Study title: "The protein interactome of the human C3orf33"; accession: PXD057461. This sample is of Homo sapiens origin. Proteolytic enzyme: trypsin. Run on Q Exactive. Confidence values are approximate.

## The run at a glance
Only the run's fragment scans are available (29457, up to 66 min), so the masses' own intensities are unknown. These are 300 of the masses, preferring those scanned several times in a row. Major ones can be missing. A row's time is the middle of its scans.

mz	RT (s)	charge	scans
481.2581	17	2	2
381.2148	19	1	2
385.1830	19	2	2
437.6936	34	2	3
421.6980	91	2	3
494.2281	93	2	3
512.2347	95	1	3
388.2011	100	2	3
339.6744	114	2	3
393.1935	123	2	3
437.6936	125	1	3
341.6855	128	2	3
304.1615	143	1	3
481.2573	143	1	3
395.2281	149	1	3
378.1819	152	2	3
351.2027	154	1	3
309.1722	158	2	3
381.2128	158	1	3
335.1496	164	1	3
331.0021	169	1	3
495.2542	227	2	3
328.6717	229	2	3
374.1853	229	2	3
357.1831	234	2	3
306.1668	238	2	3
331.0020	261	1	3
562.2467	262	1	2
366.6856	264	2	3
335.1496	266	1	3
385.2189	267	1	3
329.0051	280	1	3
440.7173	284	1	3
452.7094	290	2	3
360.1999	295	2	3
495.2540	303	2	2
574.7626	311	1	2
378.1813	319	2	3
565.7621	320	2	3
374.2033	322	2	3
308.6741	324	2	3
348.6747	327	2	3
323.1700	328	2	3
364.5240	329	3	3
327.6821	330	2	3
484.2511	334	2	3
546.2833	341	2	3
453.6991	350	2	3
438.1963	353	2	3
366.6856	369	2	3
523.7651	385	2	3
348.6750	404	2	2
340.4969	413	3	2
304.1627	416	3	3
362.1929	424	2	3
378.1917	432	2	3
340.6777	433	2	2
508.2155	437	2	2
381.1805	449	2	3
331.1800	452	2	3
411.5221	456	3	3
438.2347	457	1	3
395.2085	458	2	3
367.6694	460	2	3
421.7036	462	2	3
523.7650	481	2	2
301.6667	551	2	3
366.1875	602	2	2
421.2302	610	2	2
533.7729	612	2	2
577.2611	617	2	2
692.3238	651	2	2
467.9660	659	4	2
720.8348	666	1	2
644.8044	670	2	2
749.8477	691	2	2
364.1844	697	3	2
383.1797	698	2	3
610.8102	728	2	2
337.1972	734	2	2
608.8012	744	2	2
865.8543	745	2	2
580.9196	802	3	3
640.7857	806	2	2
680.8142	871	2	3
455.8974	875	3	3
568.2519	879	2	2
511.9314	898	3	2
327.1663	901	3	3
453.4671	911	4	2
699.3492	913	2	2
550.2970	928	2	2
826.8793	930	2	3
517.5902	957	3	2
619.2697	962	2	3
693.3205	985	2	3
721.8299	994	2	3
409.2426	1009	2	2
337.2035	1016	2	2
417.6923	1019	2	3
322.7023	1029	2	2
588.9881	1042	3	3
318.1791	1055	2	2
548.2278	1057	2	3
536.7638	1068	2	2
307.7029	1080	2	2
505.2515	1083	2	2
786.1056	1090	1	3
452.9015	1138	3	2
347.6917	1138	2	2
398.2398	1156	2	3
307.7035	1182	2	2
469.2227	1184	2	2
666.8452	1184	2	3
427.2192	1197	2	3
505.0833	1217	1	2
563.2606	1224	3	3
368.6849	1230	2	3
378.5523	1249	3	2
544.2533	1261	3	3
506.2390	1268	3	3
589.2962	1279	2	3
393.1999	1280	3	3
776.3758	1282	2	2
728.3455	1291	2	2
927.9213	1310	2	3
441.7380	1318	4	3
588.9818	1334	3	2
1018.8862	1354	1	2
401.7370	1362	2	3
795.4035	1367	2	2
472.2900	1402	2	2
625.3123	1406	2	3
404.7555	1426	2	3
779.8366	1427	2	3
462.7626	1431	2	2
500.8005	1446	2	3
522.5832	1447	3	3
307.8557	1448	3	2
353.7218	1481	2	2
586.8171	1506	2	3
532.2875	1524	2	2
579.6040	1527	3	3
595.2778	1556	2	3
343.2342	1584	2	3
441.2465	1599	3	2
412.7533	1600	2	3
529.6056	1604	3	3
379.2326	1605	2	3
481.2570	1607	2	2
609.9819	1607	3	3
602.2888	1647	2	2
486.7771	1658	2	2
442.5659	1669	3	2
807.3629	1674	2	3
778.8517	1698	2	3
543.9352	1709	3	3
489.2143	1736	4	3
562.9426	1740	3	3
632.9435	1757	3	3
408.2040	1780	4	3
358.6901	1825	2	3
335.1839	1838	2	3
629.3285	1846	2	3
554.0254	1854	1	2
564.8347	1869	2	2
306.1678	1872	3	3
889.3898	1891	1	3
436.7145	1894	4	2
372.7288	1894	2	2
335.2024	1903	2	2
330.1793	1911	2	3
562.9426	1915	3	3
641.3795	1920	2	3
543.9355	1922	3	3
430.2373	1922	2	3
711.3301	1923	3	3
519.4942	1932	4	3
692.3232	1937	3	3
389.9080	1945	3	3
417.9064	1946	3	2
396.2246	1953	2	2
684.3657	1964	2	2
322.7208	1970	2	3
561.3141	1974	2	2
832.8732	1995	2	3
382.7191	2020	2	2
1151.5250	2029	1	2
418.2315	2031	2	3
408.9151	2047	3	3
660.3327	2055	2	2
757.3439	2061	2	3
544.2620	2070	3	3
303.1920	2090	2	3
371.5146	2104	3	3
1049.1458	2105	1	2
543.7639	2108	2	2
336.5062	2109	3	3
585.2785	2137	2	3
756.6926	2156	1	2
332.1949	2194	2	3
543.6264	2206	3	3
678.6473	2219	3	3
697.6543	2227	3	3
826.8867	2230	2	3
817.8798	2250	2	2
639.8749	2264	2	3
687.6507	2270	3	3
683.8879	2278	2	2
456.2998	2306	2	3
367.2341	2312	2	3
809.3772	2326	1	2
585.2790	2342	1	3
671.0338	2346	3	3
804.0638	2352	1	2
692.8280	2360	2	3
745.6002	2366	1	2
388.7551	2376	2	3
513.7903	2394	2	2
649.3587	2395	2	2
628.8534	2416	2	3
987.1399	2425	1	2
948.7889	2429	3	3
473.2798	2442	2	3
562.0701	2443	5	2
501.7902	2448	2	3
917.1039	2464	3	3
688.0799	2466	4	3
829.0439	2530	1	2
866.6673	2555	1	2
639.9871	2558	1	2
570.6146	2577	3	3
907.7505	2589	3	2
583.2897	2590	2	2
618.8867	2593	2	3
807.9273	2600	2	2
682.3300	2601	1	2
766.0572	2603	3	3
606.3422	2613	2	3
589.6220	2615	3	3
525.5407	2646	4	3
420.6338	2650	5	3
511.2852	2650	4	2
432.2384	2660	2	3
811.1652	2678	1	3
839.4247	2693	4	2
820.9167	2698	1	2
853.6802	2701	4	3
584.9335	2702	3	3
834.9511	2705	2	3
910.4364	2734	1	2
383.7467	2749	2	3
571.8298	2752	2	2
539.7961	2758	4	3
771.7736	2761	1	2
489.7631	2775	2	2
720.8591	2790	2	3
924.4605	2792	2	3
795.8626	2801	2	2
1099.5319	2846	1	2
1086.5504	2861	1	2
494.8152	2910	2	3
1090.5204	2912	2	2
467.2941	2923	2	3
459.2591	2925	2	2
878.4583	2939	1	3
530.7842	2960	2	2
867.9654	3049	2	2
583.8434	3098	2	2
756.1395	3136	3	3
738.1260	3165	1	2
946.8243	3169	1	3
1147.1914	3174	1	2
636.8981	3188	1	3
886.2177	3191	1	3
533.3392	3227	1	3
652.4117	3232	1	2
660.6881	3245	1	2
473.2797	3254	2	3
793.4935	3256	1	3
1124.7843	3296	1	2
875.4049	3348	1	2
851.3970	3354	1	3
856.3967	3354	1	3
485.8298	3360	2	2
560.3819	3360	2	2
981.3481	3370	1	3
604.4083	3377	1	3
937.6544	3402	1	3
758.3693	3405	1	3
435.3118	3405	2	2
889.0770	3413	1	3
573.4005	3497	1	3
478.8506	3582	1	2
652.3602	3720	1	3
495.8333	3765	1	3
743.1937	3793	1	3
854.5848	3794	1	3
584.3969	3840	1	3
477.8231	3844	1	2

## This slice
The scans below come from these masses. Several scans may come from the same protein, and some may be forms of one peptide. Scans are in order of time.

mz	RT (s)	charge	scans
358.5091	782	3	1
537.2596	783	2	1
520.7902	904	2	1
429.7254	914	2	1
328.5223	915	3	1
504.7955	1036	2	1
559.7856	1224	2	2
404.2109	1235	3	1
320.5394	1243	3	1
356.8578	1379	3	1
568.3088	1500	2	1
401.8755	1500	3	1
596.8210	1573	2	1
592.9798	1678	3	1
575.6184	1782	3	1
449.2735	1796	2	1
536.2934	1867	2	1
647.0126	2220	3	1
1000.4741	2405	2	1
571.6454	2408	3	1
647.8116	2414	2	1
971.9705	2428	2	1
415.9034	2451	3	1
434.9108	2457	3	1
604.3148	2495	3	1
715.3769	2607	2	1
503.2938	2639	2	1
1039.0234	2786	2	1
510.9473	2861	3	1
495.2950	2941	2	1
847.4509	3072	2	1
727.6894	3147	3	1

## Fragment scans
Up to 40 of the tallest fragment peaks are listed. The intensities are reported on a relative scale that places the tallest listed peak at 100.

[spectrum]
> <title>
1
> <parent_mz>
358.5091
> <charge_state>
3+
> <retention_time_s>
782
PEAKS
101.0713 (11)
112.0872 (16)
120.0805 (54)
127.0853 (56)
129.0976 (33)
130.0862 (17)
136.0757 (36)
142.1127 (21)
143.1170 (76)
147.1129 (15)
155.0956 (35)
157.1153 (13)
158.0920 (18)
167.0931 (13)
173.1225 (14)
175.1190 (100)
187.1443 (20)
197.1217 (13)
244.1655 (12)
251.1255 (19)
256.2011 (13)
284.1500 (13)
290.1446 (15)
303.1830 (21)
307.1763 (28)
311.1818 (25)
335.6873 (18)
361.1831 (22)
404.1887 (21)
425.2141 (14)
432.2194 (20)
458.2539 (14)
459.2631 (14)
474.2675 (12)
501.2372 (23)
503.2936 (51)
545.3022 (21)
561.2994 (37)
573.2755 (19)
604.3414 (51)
Ions assigned: 175.1190 y1, 290.1446 y2, 404.1887 y3, 501.2372 y4, 251.1255 y4^2, 311.1818 b2, 458.2539 b3, 573.2755 b4, 158.0920 y1-NH3, 112.0872 immonium R-NH3, 120.0805 immonium F
Interpretation: (cam)-RPFDPNDR
Match confidence: toss-up, 60%
Other possibilities: none of these, toss-up, 40%
Protein: Serine/arginine-rich splicing factor 7 (SRSF7, Q16629), if the peptide is right

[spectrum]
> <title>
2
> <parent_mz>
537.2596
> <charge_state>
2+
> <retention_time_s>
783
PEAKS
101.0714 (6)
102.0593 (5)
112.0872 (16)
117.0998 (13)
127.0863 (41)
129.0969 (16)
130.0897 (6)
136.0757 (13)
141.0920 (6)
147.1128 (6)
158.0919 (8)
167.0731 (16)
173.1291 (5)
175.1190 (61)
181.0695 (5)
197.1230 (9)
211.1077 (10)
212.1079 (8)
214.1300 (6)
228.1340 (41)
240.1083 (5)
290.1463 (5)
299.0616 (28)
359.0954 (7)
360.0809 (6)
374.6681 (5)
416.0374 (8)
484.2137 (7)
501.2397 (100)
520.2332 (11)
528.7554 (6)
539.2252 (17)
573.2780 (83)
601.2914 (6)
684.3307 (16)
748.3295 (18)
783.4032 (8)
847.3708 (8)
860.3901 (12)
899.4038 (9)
Ions assigned: 175.1190 y1, 290.1463 y2, 501.2397 y4, 860.3901 y7, 214.1300 b1, 573.2780 b4, 899.4038 b7, 158.0919 y1-NH3, 484.2137 y4-NH3, 112.0872 immonium R-NH3
Interpretation: (cam)-RPFDPNDR
Match confidence: very likely, 85%
Other possibilities: none of these, long shot, 15%
Protein: Serine/arginine-rich splicing factor 7 (SRSF7, Q16629)

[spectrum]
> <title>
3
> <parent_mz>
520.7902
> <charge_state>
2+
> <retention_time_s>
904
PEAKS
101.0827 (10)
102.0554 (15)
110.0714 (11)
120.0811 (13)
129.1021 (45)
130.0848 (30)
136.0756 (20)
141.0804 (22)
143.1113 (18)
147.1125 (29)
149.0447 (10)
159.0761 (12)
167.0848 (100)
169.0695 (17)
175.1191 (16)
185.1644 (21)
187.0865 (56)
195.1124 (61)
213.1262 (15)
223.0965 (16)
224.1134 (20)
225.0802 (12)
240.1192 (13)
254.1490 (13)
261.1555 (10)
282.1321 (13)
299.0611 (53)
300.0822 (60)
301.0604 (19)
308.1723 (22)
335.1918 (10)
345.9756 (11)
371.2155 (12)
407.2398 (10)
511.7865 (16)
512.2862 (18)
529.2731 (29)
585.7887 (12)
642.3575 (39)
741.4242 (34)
Ions assigned: 147.1125 y1, 335.1918 y3, 529.2731 y4, 642.3575 y5, 741.4242 y6, 371.2155 y6^2, 129.1021 y1-H2O, 130.0848 y1-NH3, 102.0554 a1, 159.0761 a2, 511.7865 prec-H2O^2, 407.2398 internal-VLH(cam), 110.0714 immonium H, 512.2862 prec-H2O^2 M+1
Interpretation: EGIVLH(cam)STK
Match confidence: very likely, 90%
Other possibilities: none in contention
Protein: Bifunctional UDP-N-acetylglucosamine 2-epimerase/N-acetylmannosamine kinase (GNE, Q9Y223)

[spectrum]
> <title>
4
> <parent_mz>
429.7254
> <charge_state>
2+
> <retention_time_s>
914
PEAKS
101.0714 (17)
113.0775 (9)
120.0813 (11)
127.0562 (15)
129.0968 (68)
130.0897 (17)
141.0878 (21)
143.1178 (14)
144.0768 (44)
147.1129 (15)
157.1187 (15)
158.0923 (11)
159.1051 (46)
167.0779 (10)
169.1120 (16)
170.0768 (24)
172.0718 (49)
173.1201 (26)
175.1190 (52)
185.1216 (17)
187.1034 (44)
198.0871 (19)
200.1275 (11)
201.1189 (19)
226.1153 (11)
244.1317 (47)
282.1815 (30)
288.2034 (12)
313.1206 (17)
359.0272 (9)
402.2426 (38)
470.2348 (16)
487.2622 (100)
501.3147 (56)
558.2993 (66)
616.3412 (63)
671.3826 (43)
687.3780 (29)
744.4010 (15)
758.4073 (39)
Ions assigned: 175.1190 y1, 288.2034 y2, 402.2426 y3, 501.3147 y4, 616.3412 y5, 687.3780 y6, 744.4010 y7, 172.0718 b2, 158.0923 y1-NH3, 144.0768 a2
Interpretation: (cam)-GGADVNIR
Match confidence: very likely, 85%
Other possibilities: none of these, long shot, 15%
Protein: U1 small nuclear ribonucleoprotein 70 kDa (SNRNP70, P08621)

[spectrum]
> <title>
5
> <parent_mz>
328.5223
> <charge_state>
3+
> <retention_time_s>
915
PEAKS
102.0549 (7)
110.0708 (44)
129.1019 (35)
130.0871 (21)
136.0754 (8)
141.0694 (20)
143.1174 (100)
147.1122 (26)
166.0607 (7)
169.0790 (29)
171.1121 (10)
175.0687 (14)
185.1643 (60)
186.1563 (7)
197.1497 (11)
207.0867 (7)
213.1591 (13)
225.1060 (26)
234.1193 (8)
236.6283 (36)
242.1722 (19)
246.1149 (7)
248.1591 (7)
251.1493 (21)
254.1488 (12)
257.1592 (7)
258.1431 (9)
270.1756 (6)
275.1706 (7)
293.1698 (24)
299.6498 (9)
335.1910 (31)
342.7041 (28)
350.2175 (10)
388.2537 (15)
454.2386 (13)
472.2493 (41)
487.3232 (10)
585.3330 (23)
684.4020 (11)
Relative to scan 3, this peptide measures about 57.02 Da lighter. Shared peaks include that scan's y1 and y3. Shifted by that mass, divided by the ion's charge: that scan's y4 to 472.2493, y5 to 585.3330, y6 to 684.4020, y6^2 to 342.7041.
Ions assigned: 147.1122 y1, 248.1591 y2, 335.1910 y3, 472.2493 y4, 236.6283 y4^2, 585.3330 y5, 293.1698 y5^2, 684.4020 y6, 342.7041 y6^2, 129.1019 y1-H2O, 130.0871 y1-NH3, 454.2386 y4-H2O, 102.0549 a1, 350.2175 internal-VLH, 110.0708 immonium H
Interpretation: EGIVLHSTK
Match confidence: near certain, 99%
Other possibilities: none in contention
Protein: Bifunctional UDP-N-acetylglucosamine 2-epimerase/N-acetylmannosamine kinase (GNE, Q9Y223)

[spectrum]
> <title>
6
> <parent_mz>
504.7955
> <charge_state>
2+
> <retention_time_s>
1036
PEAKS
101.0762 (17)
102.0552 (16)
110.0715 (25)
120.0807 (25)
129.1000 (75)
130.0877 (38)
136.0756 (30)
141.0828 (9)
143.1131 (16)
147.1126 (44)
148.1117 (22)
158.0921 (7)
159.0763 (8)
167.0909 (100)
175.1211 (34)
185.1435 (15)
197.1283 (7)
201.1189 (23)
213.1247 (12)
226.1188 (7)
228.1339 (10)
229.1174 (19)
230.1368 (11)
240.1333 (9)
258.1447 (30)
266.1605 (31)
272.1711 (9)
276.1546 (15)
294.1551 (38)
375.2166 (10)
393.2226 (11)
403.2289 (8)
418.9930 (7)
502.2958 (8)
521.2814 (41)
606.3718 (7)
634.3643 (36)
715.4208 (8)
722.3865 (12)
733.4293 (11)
Ions assigned: 147.1126 y1, 276.1546 y2, 294.1551 b2, 393.2226 b3, 521.2814 b4, 634.3643 b5, 733.4293 b6, 129.1000 y1-H2O, 130.0877 y1-NH3, 258.1447 y2-H2O, 167.0909 a1, 266.1605 a2, 606.3718 a5, 228.1339 internal-VQ, 229.1174 internal-VE, 102.0552 immonium E, 110.0715 immonium H
Interpretation: (cam)-HVVQIVEK
Match confidence: toss-up, 40%
Other possibilities: H(cam)VVQIVEK, long shot, 30%; none of these, long shot, 30%
The site of the modification is ambiguous.
Protein: SR-related and CTD-associated factor 4 (SCAF4, O95104), if the peptide is right

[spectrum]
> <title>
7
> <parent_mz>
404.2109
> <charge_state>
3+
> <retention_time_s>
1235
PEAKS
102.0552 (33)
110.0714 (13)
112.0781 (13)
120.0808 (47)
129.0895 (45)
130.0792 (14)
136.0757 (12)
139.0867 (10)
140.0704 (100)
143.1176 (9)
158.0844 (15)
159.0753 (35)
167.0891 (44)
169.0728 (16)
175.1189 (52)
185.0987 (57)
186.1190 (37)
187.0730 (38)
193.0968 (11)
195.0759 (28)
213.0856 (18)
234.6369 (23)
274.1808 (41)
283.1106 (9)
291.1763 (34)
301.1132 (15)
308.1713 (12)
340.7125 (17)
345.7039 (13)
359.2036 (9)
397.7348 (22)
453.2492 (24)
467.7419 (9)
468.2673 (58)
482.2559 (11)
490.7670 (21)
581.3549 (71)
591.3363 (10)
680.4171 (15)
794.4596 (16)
Ions assigned: 175.1189 y1, 468.2673 y3, 234.6369 y3^2, 581.3549 y4, 291.1763 y4^2, 680.4171 y5, 340.7125 y5^2, 794.4596 y6, 397.7348 y6^2, 490.7670 y8^2, 453.2492 y7-H2O^2, 482.2559 y8-NH3^2, 213.0856 b2-H2O, 102.0552 a1, 301.1132 internal-GEN, 110.0714 immonium H
Interpretation: ETGENVLH(cam)VR
Match confidence: likely, 75%
Other possibilities: none of these, long shot, 25%
Protein: Bifunctional UDP-N-acetylglucosamine 2-epimerase/N-acetylmannosamine kinase (GNE, Q9Y223), if the peptide is right

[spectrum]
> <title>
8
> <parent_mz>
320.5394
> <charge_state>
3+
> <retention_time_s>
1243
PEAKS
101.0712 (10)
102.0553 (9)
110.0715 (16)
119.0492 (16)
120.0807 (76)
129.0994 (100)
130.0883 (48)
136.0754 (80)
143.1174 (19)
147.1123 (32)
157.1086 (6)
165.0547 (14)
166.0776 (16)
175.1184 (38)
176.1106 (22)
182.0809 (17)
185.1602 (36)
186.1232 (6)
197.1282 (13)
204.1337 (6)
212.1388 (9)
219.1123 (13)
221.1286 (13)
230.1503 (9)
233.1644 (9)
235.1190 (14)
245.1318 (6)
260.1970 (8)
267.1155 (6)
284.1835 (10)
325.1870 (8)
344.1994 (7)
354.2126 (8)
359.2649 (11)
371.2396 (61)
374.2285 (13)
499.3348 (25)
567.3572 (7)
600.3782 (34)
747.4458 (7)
Ions assigned: 175.1184 y1, 371.2396 y3, 186.1232 y3^2, 499.3348 y4, 600.3782 y5, 747.4458 y6, 374.2285 y6^2, 157.1086 y1-H2O, 354.2126 y3-NH3, 120.0807 immonium F
Interpretation: VIFTKPVR
Match confidence: near certain, 99%
Other possibilities: none in contention
Protein: U5 small nuclear ribonucleoprotein TSSC4 (TSSC4, Q9Y5U2)

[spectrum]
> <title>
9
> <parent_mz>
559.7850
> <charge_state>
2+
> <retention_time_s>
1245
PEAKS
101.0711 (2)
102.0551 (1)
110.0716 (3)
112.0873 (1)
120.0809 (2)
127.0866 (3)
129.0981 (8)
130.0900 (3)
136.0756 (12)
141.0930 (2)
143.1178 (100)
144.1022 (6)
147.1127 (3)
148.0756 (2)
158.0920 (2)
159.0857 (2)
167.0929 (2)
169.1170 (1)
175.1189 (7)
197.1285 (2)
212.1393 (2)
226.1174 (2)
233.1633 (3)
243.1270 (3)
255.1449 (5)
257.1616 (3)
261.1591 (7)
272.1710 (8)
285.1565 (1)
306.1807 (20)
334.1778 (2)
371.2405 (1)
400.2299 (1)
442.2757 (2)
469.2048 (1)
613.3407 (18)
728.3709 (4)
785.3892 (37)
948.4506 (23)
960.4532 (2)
Ions assigned: 175.1189 y1, 272.1710 y2, 371.2405 y3, 442.2757 y4, 613.3407 y6, 728.3709 y7, 785.3892 y8, 948.4506 y9, 334.1778 b2, 158.0920 y1-NH3, 255.1449 y2-NH3, 143.1178 a1, 306.1807 a2, 197.1285 internal-VP, 285.1565 internal-NAV, 112.0873 immonium R-NH3, 136.0756 immonium Y
Interpretation: (cam)-IYGDGNAVPR
Match confidence: very likely, 85%
Other possibilities: none of these, long shot, 15%
Protein: Bifunctional UDP-N-acetylglucosamine 2-epimerase/N-acetylmannosamine kinase (GNE, Q9Y223)

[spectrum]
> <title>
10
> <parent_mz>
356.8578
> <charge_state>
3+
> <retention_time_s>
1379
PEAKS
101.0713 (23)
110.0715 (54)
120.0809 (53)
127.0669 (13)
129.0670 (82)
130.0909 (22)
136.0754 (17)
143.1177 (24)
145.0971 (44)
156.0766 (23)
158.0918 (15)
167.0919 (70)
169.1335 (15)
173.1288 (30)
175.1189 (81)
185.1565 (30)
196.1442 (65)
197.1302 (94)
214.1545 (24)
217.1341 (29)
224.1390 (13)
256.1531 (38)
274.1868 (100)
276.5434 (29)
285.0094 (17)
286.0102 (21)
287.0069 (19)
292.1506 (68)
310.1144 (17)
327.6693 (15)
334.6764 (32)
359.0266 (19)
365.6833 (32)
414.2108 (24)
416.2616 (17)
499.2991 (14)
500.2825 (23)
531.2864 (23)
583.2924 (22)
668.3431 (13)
Ions assigned: 175.1189 y1, 274.1868 y2, 583.2924 y4, 292.1506 y4^2, 365.6833 y5^2, 414.2108 y6^2, 158.0918 y1-NH3, 224.1390 b2-H2O, 101.0713 a1, 214.1545 a2, 110.0715 immonium H, 120.0809 immonium F
Interpretation: QIPFH(cam)DVR
Match confidence: likely, 65%
Other possibilities: QIPFHD(cam)VR, long shot, 5%; none of these, long shot, 30%
The site of the modification is ambiguous.
Protein: Fragile X messenger ribonucleoprotein 1 (FMR1, Q06787), if the peptide is right

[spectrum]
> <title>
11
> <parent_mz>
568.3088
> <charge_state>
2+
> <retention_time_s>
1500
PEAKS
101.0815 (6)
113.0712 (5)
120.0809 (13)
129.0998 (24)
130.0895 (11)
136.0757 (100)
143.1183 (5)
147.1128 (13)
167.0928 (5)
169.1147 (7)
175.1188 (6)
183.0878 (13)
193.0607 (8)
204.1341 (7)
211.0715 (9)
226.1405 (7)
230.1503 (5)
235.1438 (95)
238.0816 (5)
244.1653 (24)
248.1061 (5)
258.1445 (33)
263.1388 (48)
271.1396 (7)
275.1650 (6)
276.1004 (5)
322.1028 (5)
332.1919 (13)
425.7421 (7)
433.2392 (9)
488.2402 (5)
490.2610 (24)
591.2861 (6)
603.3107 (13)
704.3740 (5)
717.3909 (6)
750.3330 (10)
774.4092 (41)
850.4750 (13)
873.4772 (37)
Ions assigned: 147.1128 y1, 204.1341 y2, 332.1919 y4, 433.2392 y5, 490.2610 y6, 717.3909 y8, 774.4092 y9, 873.4772 y10, 263.1388 b2, 258.1445 y3-NH3, 235.1438 a2, 271.1396 internal-VGN, 136.0757 immonium Y
Interpretation: VYVGNLGTGAGK
Match confidence: near certain, 99%
Other possibilities: none in contention
Protein: Serine/arginine-rich splicing factor 7 (SRSF7, Q16629)

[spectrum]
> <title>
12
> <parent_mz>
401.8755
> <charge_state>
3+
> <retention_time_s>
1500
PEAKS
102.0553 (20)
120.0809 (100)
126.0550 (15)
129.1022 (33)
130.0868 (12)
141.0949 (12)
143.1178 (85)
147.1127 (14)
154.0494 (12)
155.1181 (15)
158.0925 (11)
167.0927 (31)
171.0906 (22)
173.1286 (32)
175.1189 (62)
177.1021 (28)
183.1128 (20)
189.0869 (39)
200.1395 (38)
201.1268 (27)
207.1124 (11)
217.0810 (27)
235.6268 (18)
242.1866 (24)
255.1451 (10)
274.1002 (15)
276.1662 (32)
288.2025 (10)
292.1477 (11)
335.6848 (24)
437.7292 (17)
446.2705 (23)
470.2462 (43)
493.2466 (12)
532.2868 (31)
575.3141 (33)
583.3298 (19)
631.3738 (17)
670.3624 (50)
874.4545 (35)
Ions assigned: 175.1189 y1, 276.1662 y2, 470.2462 y3, 235.6268 y3^2, 583.3298 y4, 670.3624 y5, 335.6848 y5^2, 874.4545 y7, 437.7292 y7^2, 158.0925 y1-NH3, 493.2466 y8-H2O^2, 183.1128 b2-H2O, 173.1286 a2, 189.0869 internal-SE-CO, 217.0810 internal-SE, 102.0553 immonium E, 120.0809 immonium F
Interpretation: LSEGFSIH(cam)TR
Match confidence: very likely, 90%
Other possibilities: none in contention
Protein: Proteasome subunit beta type-1 (PSMB1, P20618)

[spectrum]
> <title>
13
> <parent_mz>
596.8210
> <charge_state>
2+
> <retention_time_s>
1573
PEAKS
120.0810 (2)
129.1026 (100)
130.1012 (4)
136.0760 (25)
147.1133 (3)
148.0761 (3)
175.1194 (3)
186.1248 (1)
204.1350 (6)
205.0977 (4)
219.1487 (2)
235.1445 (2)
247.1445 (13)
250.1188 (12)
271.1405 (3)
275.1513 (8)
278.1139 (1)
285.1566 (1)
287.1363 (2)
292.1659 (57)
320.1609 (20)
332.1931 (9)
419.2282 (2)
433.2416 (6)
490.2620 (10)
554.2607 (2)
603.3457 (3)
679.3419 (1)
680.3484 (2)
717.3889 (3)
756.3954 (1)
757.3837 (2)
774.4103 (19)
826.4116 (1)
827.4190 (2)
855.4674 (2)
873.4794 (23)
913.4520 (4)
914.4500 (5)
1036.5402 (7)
Compared with scan 11, the neutral mass is about 57.02 Da heavier. The peaks in common include that scan's y1, y2, y4, y5, y6, y8, y9 and y10. Shifted by that mass: that scan's b2 to 320.1609.
Ions assigned: 147.1133 y1, 204.1350 y2, 332.1931 y4, 433.2416 y5, 490.2620 y6, 603.3457 y7, 717.3889 y8, 774.4103 y9, 873.4794 y10, 1036.5402 y11, 320.1609 b2, 419.2282 b3, 186.1248 y2-H2O, 756.3954 y9-H2O, 757.3837 y9-NH3, 855.4674 y10-H2O, 129.1026 a1, 292.1659 a2, 271.1405 internal-VGN, 285.1566 internal-GNL, 287.1363 internal-GTGA, 136.0760 immonium Y
Interpretation: (cam)-VYVGNLGTGAGK
Match confidence: very likely, 85%
Other possibilities: none of these, long shot, 15%
Protein: Serine/arginine-rich splicing factor 7 (SRSF7, Q16629)

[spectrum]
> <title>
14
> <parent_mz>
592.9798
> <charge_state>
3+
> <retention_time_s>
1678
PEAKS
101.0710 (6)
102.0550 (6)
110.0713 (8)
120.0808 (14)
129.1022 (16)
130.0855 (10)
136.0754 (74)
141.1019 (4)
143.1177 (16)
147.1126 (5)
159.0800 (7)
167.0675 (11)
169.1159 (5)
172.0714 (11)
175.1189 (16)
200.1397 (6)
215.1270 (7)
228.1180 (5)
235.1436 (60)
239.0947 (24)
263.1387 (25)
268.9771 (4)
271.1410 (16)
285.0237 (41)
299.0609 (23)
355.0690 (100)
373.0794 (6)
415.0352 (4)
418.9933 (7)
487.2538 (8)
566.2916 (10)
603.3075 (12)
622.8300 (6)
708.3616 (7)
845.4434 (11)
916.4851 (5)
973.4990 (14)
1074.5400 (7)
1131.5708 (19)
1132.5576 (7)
Relative to scan 11, the neutral mass is about 641.31 Da heavier. Shared peaks include that scan's b2. Moved by the same mass: scan 11's y2 to 845.4434 (y7 here), y4 to 973.4990 (y9 here), y5 to 1074.5400 (y10 here), y6 to 1131.5708 (y11 here).
Ions assigned: 175.1189 y1, 603.3075 y5, 845.4434 y7, 916.4851 y8, 973.4990 y9, 487.2538 y9^2, 1074.5400 y10, 1131.5708 y11, 566.2916 y11^2, 622.8300 y12^2, 708.3616 y14^2, 263.1387 b2, 235.1436 a2, 172.0714 internal-GN, 271.1410 internal-VGN, 102.0550 immonium E, 136.0754 immonium Y
Interpretation: VYVGNLGTGAGK(cam)GELER
Match confidence: toss-up, 55%
Other possibilities: VYVGNLGTGAGKGE(cam)LER, long shot, 10%; VYVGNLGTGAGKGELE(cam)R, long shot, 10%; none of these, long shot, 25%
The site of the modification is ambiguous.
Protein: Serine/arginine-rich splicing factor 7 (SRSF7, Q16629), if the peptide is right

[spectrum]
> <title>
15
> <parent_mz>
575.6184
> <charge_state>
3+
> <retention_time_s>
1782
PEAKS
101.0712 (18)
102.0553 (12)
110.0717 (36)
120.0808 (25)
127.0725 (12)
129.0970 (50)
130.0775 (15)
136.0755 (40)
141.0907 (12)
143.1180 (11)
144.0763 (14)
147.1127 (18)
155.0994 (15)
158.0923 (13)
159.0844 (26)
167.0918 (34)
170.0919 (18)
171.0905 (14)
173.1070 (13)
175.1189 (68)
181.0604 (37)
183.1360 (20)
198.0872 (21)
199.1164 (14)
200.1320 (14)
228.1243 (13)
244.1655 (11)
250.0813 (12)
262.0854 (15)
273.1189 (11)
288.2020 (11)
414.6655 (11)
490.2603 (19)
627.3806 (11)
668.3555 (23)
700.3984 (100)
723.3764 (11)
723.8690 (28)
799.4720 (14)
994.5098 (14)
Ions assigned: 175.1189 y1, 490.2603 y4, 700.3984 y6, 799.4720 y7, 668.3555 y11^2, 262.0854 b2, 158.0923 y1-NH3, 273.1189 y2-NH3, 723.3764 y12-H2O^2, 723.8690 y12-NH3^2, 198.0872 b2-CH4SO, 101.0712 immonium Q, 102.0553 immonium E, 110.0717 immonium H
Interpretation: NM(ox)QNVEH(cam)VPLSLDR
Match confidence: long shot, 30%
Other possibilities: NM(ox)QNVE(cam)HVPLSLDR, long shot, 5%; none of these, likely, 65%
The site of the modification is ambiguous.
Protein: Proteasome subunit beta type-1 (PSMB1, P20618), if the peptide is right

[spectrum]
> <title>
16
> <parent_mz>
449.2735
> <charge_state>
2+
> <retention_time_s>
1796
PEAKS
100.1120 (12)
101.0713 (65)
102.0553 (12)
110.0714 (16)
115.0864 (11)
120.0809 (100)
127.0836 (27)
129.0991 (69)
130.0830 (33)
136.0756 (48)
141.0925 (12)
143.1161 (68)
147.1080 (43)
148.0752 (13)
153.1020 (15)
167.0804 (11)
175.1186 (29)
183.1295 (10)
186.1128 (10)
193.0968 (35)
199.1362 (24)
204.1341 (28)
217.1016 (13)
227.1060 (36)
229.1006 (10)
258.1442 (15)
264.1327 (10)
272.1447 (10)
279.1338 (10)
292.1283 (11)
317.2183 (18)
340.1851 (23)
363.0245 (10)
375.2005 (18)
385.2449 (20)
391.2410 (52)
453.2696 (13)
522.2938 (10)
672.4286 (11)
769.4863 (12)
Ions assigned: 204.1341 y2, 317.2183 y3, 672.4286 y6, 769.4863 y7, 385.2449 y7^2, 101.0713 a1, 102.0553 immonium E
Interpretation: (cam)-APEIIIGK
Match confidence: likely, 70%
Other possibilities: none of these, long shot, 30%
Protein: Serine/threonine-protein kinase PRP4 homolog (PRP4K, Q13523), if the peptide is right

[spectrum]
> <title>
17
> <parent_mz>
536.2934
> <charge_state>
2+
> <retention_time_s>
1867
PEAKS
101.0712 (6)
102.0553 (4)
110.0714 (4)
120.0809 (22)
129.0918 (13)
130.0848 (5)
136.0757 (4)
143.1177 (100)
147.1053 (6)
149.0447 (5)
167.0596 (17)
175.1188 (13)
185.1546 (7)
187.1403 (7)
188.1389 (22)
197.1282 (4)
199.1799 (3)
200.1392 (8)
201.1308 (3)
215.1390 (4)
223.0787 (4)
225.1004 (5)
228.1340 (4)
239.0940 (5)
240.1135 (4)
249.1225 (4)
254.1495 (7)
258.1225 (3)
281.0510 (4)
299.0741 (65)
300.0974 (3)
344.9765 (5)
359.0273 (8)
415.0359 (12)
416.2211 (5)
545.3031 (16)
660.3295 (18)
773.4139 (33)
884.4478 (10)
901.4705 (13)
Ions assigned: 175.1188 y1, 545.3031 y4, 660.3295 y5, 773.4139 y6, 901.4705 y7, 884.4478 y7-NH3, 143.1177 a1, 101.0712 immonium Q, 102.0553 immonium E
Interpretation: (cam)-LQIDEQLR
Match confidence: very likely, 90%
Other possibilities: none in contention
Protein: Fragile X messenger ribonucleoprotein 1 (FMR1, Q06787) (or a close relative)

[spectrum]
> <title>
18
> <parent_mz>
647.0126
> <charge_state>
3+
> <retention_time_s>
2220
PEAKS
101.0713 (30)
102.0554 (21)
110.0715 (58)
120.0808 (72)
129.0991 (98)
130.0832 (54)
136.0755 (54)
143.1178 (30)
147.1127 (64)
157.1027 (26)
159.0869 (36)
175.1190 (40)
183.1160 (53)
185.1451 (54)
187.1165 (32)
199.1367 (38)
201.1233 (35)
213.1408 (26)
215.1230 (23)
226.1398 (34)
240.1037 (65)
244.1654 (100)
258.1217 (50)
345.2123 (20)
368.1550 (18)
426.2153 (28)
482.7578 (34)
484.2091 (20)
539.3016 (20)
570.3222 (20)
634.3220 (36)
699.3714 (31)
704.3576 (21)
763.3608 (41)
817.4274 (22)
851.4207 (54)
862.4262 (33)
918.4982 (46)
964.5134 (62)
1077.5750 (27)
Ions assigned: 147.1127 y1, 244.1654 y2, 634.3220 y6, 763.3608 y7, 862.4262 y8, 851.4207 b7, 426.2153 b7^2, 964.5134 b8, 482.7578 b8^2, 1077.5750 b9, 539.3016 b9^2, 570.3222 y6-CH4SO, 102.0554 immonium E, 110.0715 immonium H
Interpretation: KLHDEDLLLVEGM(ox)SVPK
Match confidence: very likely, 90%
Other possibilities: none in contention
Protein: Bifunctional UDP-N-acetylglucosamine 2-epimerase/N-acetylmannosamine kinase (GNE, Q9Y223)

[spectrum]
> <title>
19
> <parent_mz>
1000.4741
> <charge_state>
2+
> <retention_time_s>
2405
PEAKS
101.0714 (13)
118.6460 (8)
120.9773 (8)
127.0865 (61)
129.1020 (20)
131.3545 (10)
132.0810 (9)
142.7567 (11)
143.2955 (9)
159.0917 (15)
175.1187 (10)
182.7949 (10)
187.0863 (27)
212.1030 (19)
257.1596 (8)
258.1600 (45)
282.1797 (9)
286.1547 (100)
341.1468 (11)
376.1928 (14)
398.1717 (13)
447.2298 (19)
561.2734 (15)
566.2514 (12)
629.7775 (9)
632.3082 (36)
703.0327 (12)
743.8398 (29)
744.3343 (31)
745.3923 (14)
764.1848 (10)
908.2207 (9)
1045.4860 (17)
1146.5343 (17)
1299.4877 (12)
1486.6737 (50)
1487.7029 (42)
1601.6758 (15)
Ions assigned: 175.1187 y1, 376.1928 y3, 447.2298 y4, 561.2734 y5, 632.3082 y6, 745.3923 y7, 1045.4860 y9, 1146.5343 y10, 1486.6737 y13, 743.8398 y13^2, 286.1547 b2, 629.7775 y11-NH3^2, 258.1600 a2, 212.1030 internal-PN, 341.1468 internal-PNE, 159.0917 immonium W
Interpretation: VWLDPNETNE(cam)IANANSR
Match confidence: likely, 75%
Other possibilities: none of these, long shot, 25%
Protein: Large ribosomal subunit protein eL19 (RPL19, P84098), if the peptide is right

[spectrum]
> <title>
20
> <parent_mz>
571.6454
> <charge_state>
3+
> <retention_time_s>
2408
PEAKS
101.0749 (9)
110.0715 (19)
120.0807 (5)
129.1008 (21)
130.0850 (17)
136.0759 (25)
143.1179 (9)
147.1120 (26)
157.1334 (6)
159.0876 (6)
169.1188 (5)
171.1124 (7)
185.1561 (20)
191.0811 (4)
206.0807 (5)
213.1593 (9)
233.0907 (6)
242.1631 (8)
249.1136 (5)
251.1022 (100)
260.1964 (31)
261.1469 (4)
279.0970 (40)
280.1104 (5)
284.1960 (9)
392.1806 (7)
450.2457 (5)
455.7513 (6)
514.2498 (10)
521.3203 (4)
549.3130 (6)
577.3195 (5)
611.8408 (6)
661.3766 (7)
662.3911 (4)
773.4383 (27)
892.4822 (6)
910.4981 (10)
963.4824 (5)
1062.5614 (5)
Ions assigned: 147.1120 y1, 260.1964 y2, 577.3195 y5, 773.4383 y7, 910.4981 y8, 455.7513 y8^2, 611.8408 y11^2, 661.3766 y12^2, 279.0970 b2, 392.1806 b3, 129.1008 y1-H2O, 130.0850 y1-NH3, 892.4822 y8-H2O, 251.1022 a2, 143.1179 internal-VA-CO, 171.1124 internal-VA, 213.1593 internal-IV, 284.1960 internal-IVA, 450.2457 internal-ALQH, 514.2498 internal-PVTTD, 110.0715 immonium H, 136.0759 immonium Y
Interpretation: DYIVALQHPVTTDIK
Match confidence: near certain, 99%
Other possibilities: none in contention
Protein: Bifunctional UDP-N-acetylglucosamine 2-epimerase/N-acetylmannosamine kinase (GNE, Q9Y223)

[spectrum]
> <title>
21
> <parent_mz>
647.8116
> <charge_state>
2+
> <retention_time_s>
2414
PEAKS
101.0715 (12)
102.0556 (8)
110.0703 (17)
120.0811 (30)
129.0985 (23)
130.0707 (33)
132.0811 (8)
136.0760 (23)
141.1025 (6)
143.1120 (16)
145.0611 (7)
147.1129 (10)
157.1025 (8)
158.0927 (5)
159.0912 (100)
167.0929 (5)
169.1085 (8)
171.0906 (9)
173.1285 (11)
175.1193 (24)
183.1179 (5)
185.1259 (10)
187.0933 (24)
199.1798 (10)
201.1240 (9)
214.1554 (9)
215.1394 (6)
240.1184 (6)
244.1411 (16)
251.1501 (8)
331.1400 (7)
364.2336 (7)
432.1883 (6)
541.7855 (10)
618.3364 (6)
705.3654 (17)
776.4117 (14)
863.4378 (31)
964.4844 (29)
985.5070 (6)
Ions assigned: 175.1193 y1, 618.3364 y5, 705.3654 y6, 776.4117 y7, 863.4378 y8, 964.4844 y9, 145.0611 b2, 331.1400 b3, 432.1883 b4, 158.0927 y1-NH3, 159.0912 immonium W
Interpretation: SGWTSASSWAVR
Match confidence: near certain, 99%
Other possibilities: none in contention
Protein: Protein SCAF11 (SCAF11, Q99590)

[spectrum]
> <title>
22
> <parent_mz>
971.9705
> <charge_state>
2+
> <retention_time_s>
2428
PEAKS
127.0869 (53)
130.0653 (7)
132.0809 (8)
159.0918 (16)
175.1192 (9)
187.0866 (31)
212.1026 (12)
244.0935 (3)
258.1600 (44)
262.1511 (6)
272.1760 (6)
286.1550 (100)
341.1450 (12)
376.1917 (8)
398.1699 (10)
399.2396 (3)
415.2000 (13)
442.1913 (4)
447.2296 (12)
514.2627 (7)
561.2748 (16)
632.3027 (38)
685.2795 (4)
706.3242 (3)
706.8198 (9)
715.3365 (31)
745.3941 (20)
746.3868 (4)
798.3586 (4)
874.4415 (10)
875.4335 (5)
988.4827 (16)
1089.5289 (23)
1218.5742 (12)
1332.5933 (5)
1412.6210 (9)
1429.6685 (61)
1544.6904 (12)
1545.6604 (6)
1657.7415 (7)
Ions assigned: 175.1192 y1, 262.1511 y2, 376.1917 y3, 447.2296 y4, 561.2748 y5, 745.3941 y7, 874.4415 y8, 988.4827 y9, 1089.5289 y10, 1218.5742 y11, 1429.6685 y13, 715.3365 y13^2, 1544.6904 y14, 286.1550 b2, 399.2396 b3, 514.2627 b4, 706.3242 y13-H2O^2, 706.8198 y13-NH3^2, 258.1600 a2, 212.1026 internal-PN, 244.0935 internal-NE, 341.1450 internal-PNE, 415.2000 internal-WLD, 442.1913 internal-PNET, 685.2795 internal-PNETNE, 159.0918 immonium W
Interpretation: VWLDPNETNEIANANSR
Match confidence: near certain, 99%
Other possibilities: none in contention
Protein: Large ribosomal subunit protein eL19 (RPL19, P84098)

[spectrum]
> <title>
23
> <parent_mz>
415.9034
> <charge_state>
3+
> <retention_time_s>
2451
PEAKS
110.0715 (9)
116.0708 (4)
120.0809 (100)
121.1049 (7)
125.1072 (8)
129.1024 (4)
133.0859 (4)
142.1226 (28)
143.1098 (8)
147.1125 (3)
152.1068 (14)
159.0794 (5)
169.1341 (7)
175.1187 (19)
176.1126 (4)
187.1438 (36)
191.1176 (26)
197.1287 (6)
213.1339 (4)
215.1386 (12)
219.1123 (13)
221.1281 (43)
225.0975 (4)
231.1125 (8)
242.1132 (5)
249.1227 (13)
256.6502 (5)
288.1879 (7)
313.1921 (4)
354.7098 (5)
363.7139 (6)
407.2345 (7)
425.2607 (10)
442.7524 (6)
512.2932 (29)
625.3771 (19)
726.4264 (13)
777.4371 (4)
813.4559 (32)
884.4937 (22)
Ions assigned: 175.1187 y1, 425.2607 y3, 213.1339 y3^2, 512.2932 y4, 256.6502 y4^2, 625.3771 y5, 313.1921 y5^2, 726.4264 y6, 363.7139 y6^2, 813.4559 y7, 407.2345 y7^2, 884.4937 y8, 442.7524 y8^2, 215.1386 b2, 354.7098 y6-H2O^2, 197.1287 b2-H2O, 187.1438 a2, 191.1176 internal-FA-CO, 219.1123 internal-FA, 221.1281 internal-TF-CO, 225.0975 internal-SH, 231.1125 internal-TF-H2O, 249.1227 internal-TF, 110.0715 immonium H, 120.0809 immonium F
Interpretation: LTFASTLSHLR
Match confidence: near certain, 99%
Other possibilities: none in contention
Protein: DNA-directed RNA polymerase II subunit RPB2 (POLR2B, P30876)

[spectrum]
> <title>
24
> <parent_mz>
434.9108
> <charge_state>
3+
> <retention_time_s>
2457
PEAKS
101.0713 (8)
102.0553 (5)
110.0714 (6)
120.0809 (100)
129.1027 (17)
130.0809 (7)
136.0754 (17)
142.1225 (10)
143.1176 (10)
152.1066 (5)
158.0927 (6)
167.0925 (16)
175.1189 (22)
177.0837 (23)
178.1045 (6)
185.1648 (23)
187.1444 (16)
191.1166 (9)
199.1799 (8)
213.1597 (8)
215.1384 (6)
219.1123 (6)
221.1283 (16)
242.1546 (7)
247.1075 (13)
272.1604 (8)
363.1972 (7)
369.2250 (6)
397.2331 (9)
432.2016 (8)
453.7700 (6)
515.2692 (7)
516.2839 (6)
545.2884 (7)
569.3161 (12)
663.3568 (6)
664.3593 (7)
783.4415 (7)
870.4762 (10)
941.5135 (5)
Relative to scan 23, this peptide measures about 57.02 Da heavier. The peaks in common include scan 23's b2 and y1. Moved by the same mass: scan 23's y4 to 569.3161, y6 to 783.4415, y7 to 870.4762, y8 to 941.5135.
Ions assigned: 175.1189 y1, 569.3161 y4, 783.4415 y6, 870.4762 y7, 941.5135 y8, 215.1384 b2, 158.0927 y1-NH3, 187.1444 a2, 110.0714 immonium H, 120.0809 immonium F
Interpretation: LTFASTLSH(cam)LR
Match confidence: likely, 70%
Other possibilities: none of these, long shot, 30%
Protein: DNA-directed RNA polymerase II subunit RPB2 (POLR2B, P30876), if the peptide is right

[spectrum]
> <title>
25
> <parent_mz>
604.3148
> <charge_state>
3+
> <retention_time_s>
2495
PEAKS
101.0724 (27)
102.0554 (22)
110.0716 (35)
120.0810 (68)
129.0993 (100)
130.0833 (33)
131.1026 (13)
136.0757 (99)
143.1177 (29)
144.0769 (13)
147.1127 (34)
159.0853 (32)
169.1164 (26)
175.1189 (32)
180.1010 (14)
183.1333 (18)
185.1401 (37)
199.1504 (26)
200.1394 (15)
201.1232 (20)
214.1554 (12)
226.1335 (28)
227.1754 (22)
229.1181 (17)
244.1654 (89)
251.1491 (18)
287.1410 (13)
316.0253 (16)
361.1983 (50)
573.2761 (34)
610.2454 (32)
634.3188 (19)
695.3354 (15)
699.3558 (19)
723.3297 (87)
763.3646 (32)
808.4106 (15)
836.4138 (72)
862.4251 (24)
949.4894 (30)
Against scan 18, this peptide measures about 128.09 Da lighter. Shared peaks include scan 18's y1, y2, y6, y7 and y8. Moved by the same mass: that scan's b7 to 723.3297 (b6 here), b8 to 836.4138 (b7 here), b9 to 949.4894 (b8 here).
Ions assigned: 147.1127 y1, 244.1654 y2, 634.3188 y6, 763.3646 y7, 862.4251 y8, 251.1491 b2, 610.2454 b5, 723.3297 b6, 836.4138 b7, 949.4894 b8, 695.3354 a6, 102.0554 immonium E, 110.0716 immonium H
Interpretation: LHDEDLLLVEGM(ox)SVPK
Match confidence: near certain, 99%
Other possibilities: none in contention
Protein: Bifunctional UDP-N-acetylglucosamine 2-epimerase/N-acetylmannosamine kinase (GNE, Q9Y223)

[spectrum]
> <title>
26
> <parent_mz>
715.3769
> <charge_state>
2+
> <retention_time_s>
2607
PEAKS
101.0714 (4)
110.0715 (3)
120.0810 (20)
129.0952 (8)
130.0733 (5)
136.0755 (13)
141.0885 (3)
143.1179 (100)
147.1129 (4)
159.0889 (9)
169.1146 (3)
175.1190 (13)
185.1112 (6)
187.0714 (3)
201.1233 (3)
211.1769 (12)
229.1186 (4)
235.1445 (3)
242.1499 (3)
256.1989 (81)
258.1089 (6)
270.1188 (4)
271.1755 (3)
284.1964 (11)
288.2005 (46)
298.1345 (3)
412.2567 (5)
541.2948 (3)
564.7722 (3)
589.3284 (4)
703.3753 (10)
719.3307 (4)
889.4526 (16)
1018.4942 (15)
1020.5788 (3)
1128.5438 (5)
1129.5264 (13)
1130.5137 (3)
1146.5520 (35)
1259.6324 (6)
Ions assigned: 175.1190 y1, 288.2005 y2, 589.3284 y5, 703.3753 y6, 889.4526 y7, 1018.4942 y8, 1146.5520 y9, 1259.6324 y10, 284.1964 b2, 412.2567 b3, 541.2948 b4, 271.1755 y2-NH3, 1128.5438 y9-H2O, 1129.5264 y9-NH3, 564.7722 y9-H2O^2, 143.1179 a1, 256.1989 a2, 201.1233 internal-DL-CO, 229.1186 internal-DL, 242.1499 internal-IQ, 258.1089 internal-QE, 101.0714 immonium Q, 159.0889 immonium W
Interpretation: (cam)-LIQEWNSVDLR
Match confidence: very likely, 85%
Other possibilities: none of these, long shot, 15%
Protein: Bifunctional UDP-N-acetylglucosamine 2-epimerase/N-acetylmannosamine kinase (GNE, Q9Y223)

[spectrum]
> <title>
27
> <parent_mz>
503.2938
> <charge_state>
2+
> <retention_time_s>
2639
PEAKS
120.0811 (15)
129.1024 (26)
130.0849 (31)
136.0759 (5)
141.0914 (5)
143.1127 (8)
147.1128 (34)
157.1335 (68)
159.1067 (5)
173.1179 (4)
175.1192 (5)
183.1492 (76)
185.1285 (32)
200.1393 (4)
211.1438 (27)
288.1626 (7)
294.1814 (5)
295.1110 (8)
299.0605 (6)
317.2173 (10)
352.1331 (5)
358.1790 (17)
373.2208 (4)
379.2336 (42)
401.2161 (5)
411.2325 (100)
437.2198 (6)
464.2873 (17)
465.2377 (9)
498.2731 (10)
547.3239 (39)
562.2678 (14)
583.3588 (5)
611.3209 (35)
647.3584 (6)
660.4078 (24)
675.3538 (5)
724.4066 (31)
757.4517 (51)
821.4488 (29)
Ions assigned: 147.1128 y1, 317.2173 y3, 464.2873 y4, 611.3209 y5, 724.4066 y6, 411.2325 y7^2, 185.1285 b2, 129.1024 y1-H2O, 130.0849 y1-NH3, 547.3239 y5-CH4SO, 660.4078 y6-CH4SO, 379.2336 y7-CH4SO^2, 157.1335 a2, 183.1492 internal-PI-CO, 211.1438 internal-PI, 295.1110 internal-M(ox)F, 352.1331 internal-M(ox)FG, 358.1790 internal-PIM(ox), 562.2678 internal-PIM(ox)FG, 675.3538 internal-PIM(ox)FGI, 120.0811 immonium F
Interpretation: LAPIM(ox)FGIK
Match confidence: near certain, 99%
Other possibilities: none in contention
Protein: Bifunctional UDP-N-acetylglucosamine 2-epimerase/N-acetylmannosamine kinase (GNE, Q9Y223)

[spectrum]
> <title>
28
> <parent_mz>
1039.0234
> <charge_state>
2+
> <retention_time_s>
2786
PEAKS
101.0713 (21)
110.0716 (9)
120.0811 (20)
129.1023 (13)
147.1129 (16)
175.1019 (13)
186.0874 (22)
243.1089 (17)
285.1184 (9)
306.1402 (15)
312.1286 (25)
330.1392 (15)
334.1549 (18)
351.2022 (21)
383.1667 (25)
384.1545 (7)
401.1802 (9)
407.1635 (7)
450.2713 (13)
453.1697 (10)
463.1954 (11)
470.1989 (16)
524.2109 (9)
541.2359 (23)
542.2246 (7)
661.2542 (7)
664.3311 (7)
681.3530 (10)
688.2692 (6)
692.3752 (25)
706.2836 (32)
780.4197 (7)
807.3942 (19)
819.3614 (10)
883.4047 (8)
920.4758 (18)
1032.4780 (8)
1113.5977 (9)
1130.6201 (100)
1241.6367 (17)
Ions assigned: 147.1129 y1, 351.2022 y3, 450.2713 y4, 692.3752 y6, 807.3942 y7, 920.4758 y8, 1130.6201 y10, 186.0874 b2, 243.1089 b3, 330.1392 b4, 401.1802 b5, 706.2836 b8, 819.3614 b9, 129.1023 y1-H2O, 1113.5977 y10-NH3, 312.1286 b4-H2O, 383.1667 b5-H2O, 470.1989 b6-H2O, 541.2359 b7-H2O, 688.2692 b8-H2O, 101.0713 a1, 681.3530 internal-PLLDNQ, 120.0811 immonium F
Interpretation: (cam)-AGGSASAM(ox)LQPLLDNQVGFK
Match confidence: likely, 70%
Other possibilities: none of these, long shot, 30%
Protein: Proteasome subunit beta type-1 (PSMB1, P20618), if the peptide is right

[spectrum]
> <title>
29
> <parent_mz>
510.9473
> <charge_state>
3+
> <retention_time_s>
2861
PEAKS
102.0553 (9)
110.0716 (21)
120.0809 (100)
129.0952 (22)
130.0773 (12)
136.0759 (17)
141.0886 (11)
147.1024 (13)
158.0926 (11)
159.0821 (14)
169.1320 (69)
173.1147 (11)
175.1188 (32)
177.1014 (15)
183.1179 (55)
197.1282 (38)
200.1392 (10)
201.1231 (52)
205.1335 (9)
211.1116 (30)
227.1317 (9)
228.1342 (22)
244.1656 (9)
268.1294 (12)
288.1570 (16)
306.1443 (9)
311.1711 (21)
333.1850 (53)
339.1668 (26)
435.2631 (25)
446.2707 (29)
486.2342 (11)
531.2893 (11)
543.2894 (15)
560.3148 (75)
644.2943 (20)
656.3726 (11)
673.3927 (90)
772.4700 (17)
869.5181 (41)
Ions assigned: 175.1188 y1, 333.1850 y3, 446.2707 y4, 560.3148 y5, 673.3927 y6, 772.4700 y7, 869.5181 y8, 435.2631 y8^2, 158.0926 y1-NH3, 543.2894 y5-NH3, 656.3726 y6-NH3, 268.1294 b3-H2O, 339.1668 b4-H2O, 486.2342 b5-H2O, 102.0553 a1, 201.1231 a2, 169.1320 internal-PV-CO, 197.1282 internal-PV, 200.1392 internal-IN-CO, 228.1342 internal-IN, 306.1443 internal-FGT, 120.0809 immonium F
Interpretation: EVGAFGTPVINLGTR
Match confidence: near certain, 99%
Other possibilities: none in contention
Protein: Bifunctional UDP-N-acetylglucosamine 2-epimerase/N-acetylmannosamine kinase (GNE, Q9Y223)

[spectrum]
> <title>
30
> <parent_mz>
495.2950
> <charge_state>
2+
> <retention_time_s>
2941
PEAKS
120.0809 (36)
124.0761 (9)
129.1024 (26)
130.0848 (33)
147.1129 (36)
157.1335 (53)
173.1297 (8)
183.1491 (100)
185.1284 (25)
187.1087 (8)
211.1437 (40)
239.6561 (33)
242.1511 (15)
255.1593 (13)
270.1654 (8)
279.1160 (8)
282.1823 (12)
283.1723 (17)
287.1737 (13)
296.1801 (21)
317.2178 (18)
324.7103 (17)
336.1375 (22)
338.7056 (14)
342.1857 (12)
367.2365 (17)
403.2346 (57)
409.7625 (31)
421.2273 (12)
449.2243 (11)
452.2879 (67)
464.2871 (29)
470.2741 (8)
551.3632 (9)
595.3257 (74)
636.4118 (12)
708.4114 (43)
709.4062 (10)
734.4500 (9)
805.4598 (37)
Compared with scan 27, this peptide measures about 16.00 Da lighter. Recurring here: scan 27's b2, y1, y3 and y4. Shifted by that mass, divided by the ion's charge: scan 27's y5 to 595.3257, y6 to 708.4114, y7^2 to 403.2346.
Ions assigned: 147.1129 y1, 317.2178 y3, 464.2871 y4, 595.3257 y5, 708.4114 y6, 805.4598 y7, 403.2346 y7^2, 185.1284 b2, 282.1823 b3, 129.1024 y1-H2O, 130.0848 y1-NH3, 157.1335 a2, 183.1491 internal-PI-CO, 211.1437 internal-PI, 279.1160 internal-MF, 336.1375 internal-MFG, 342.1857 internal-PIM, 449.2243 internal-IMFG, 120.0809 immonium F
Interpretation: LAPIMFGIK
Match confidence: near certain, 99%
Other possibilities: none in contention
Protein: Bifunctional UDP-N-acetylglucosamine 2-epimerase/N-acetylmannosamine kinase (GNE, Q9Y223)

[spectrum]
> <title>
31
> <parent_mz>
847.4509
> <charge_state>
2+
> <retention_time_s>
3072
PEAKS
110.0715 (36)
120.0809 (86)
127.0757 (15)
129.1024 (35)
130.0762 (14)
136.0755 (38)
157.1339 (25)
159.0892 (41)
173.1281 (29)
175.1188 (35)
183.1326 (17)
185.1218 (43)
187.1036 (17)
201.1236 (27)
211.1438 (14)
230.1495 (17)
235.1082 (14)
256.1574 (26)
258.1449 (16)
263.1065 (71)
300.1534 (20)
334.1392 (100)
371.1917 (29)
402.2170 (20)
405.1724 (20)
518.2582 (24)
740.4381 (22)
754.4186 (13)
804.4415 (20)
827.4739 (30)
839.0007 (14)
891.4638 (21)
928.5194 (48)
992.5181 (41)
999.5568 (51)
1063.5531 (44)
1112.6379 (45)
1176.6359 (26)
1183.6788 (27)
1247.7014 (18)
Ions assigned: 175.1188 y1, 804.4415 y7, 891.4638 y8, 992.5181 y9, 1063.5531 y10, 1176.6359 y11, 263.1065 b2, 334.1392 b3, 518.2582 b5, 740.4381 y7-CH4SO, 827.4739 y8-CH4SO, 928.5194 y9-CH4SO, 999.5568 y10-CH4SO, 1112.6379 y11-CH4SO, 1183.6788 y12-CH4SO, 235.1082 a2, 300.1534 internal-DAL, 371.1917 internal-DALA, 120.0809 immonium F
Interpretation: FDALALATSAALM(ox)NIR
Match confidence: near certain, 99%
Other possibilities: none in contention
Protein: Bifunctional UDP-N-acetylglucosamine 2-epimerase/N-acetylmannosamine kinase (GNE, Q9Y223)

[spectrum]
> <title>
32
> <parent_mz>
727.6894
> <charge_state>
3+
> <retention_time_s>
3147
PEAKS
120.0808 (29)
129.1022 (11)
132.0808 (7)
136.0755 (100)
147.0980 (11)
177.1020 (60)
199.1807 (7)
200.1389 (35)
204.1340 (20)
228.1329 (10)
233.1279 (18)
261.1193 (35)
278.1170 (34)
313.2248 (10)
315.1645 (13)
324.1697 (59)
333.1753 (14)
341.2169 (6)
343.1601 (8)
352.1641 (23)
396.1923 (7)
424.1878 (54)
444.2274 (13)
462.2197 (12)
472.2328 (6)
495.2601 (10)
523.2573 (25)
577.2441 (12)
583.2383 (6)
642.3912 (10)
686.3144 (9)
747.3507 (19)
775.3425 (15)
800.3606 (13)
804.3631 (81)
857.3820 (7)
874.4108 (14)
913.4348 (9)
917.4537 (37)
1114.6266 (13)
Ions assigned: 204.1340 y2, 333.1753 y3, 462.2197 y4, 577.2441 y5, 747.3507 y7, 804.3631 y8, 917.4537 y9, 352.1641 b2, 775.3425 b5, 874.4108 b6, 129.1022 y1-H2O, 315.1645 y3-H2O, 177.1020 a1, 324.1697 a2, 200.1389 internal-NI-CO, 228.1329 internal-NI, 341.2169 internal-NII, 343.1601 internal-GGLD, 424.1878 internal-PYY, 523.2573 internal-PYYV, 686.3144 internal-PYYVY, 800.3606 internal-PYYVYN, 120.0808 immonium F, 136.0755 immonium Y
Interpretation: (cam)-FFPYYVYNIIGGLDEEGK
Match confidence: likely, 70%
Other possibilities: none of these, long shot, 30%
Protein: Proteasome subunit beta type-1 (PSMB1, P20618), if the peptide is right

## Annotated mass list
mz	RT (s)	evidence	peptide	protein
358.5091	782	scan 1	(cam)-RPFDPNDR (uncertain)	SRSF7, if the peptide is right
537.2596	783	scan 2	(cam)-RPFDPNDR	SRSF7
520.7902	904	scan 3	EGIVLH(cam)STK	GNE
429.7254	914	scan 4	(cam)-GGADVNIR	SNRNP70
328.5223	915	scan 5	EGIVLHSTK	GNE
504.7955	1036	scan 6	(cam)-HVVQIVEK (only a guess)	SCAF4, if the peptide is right
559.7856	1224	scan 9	(cam)-IYGDGNAVPR	GNE
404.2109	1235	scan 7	ETGENVLH(cam)VR (uncertain)	GNE, if the peptide is right
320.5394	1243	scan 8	VIFTKPVR	TSSC4
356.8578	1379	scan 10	QIPFH(cam)DVR (uncertain)	FMR1, if the peptide is right
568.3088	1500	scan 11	VYVGNLGTGAGK	SRSF7
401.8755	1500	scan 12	LSEGFSIH(cam)TR	PSMB1
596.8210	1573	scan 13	(cam)-VYVGNLGTGAGK	SRSF7
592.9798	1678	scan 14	VYVGNLGTGAGK(cam)GELER (uncertain)	SRSF7, if the peptide is right
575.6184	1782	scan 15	NM(ox)QNVEH(cam)VPLSLDR (only a guess)	PSMB1, if the peptide is right
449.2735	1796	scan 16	(cam)-APEIIIGK (uncertain)	PRP4K, if the peptide is right
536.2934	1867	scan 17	(cam)-LQIDEQLR	FMR1 (or a close relative)
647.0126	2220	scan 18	KLHDEDLLLVEGM(ox)SVPK	GNE
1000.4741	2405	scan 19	VWLDPNETNE(cam)IANANSR (uncertain)	RPL19, if the peptide is right
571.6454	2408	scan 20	DYIVALQHPVTTDIK	GNE
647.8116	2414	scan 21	SGWTSASSWAVR	SCAF11
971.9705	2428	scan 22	VWLDPNETNEIANANSR	RPL19
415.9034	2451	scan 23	LTFASTLSHLR	POLR2B
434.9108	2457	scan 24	LTFASTLSH(cam)LR (uncertain)	POLR2B, if the peptide is right
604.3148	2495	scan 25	LHDEDLLLVEGM(ox)SVPK	GNE
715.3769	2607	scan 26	(cam)-LIQEWNSVDLR	GNE
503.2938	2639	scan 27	LAPIM(ox)FGIK	GNE
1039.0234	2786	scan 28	(cam)-AGGSASAM(ox)LQPLLDNQVGFK (uncertain)	PSMB1, if the peptide is right
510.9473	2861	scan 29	EVGAFGTPVINLGTR	GNE
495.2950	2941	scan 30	LAPIMFGIK	GNE
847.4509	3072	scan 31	FDALALATSAALM(ox)NIR	GNE
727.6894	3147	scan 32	(cam)-FFPYYVYNIIGGLDEEGK (uncertain)	PSMB1, if the peptide is right

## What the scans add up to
- Scans 2, 11 and 13: 2 peptides of Serine/arginine-rich splicing factor 7 (SRSF7, Q16629). These scans cover residues 13-24 and 98-105 of its 238 residues. Scans 1 and 14 may belong here too.
- Scans 3, 5, 9, 18, 20, 25, 26, 27, 29, 30 and 31: 9 peptides of Bifunctional UDP-N-acetylglucosamine 2-epimerase/N-acetylmannosamine kinase (GNE, Q9Y223). These scans cover residues 25-33, 114-129, 213-227, 307-321, 360-369, 482-501 and 602-618 of its 722 residues. Scan 7 may belong here too.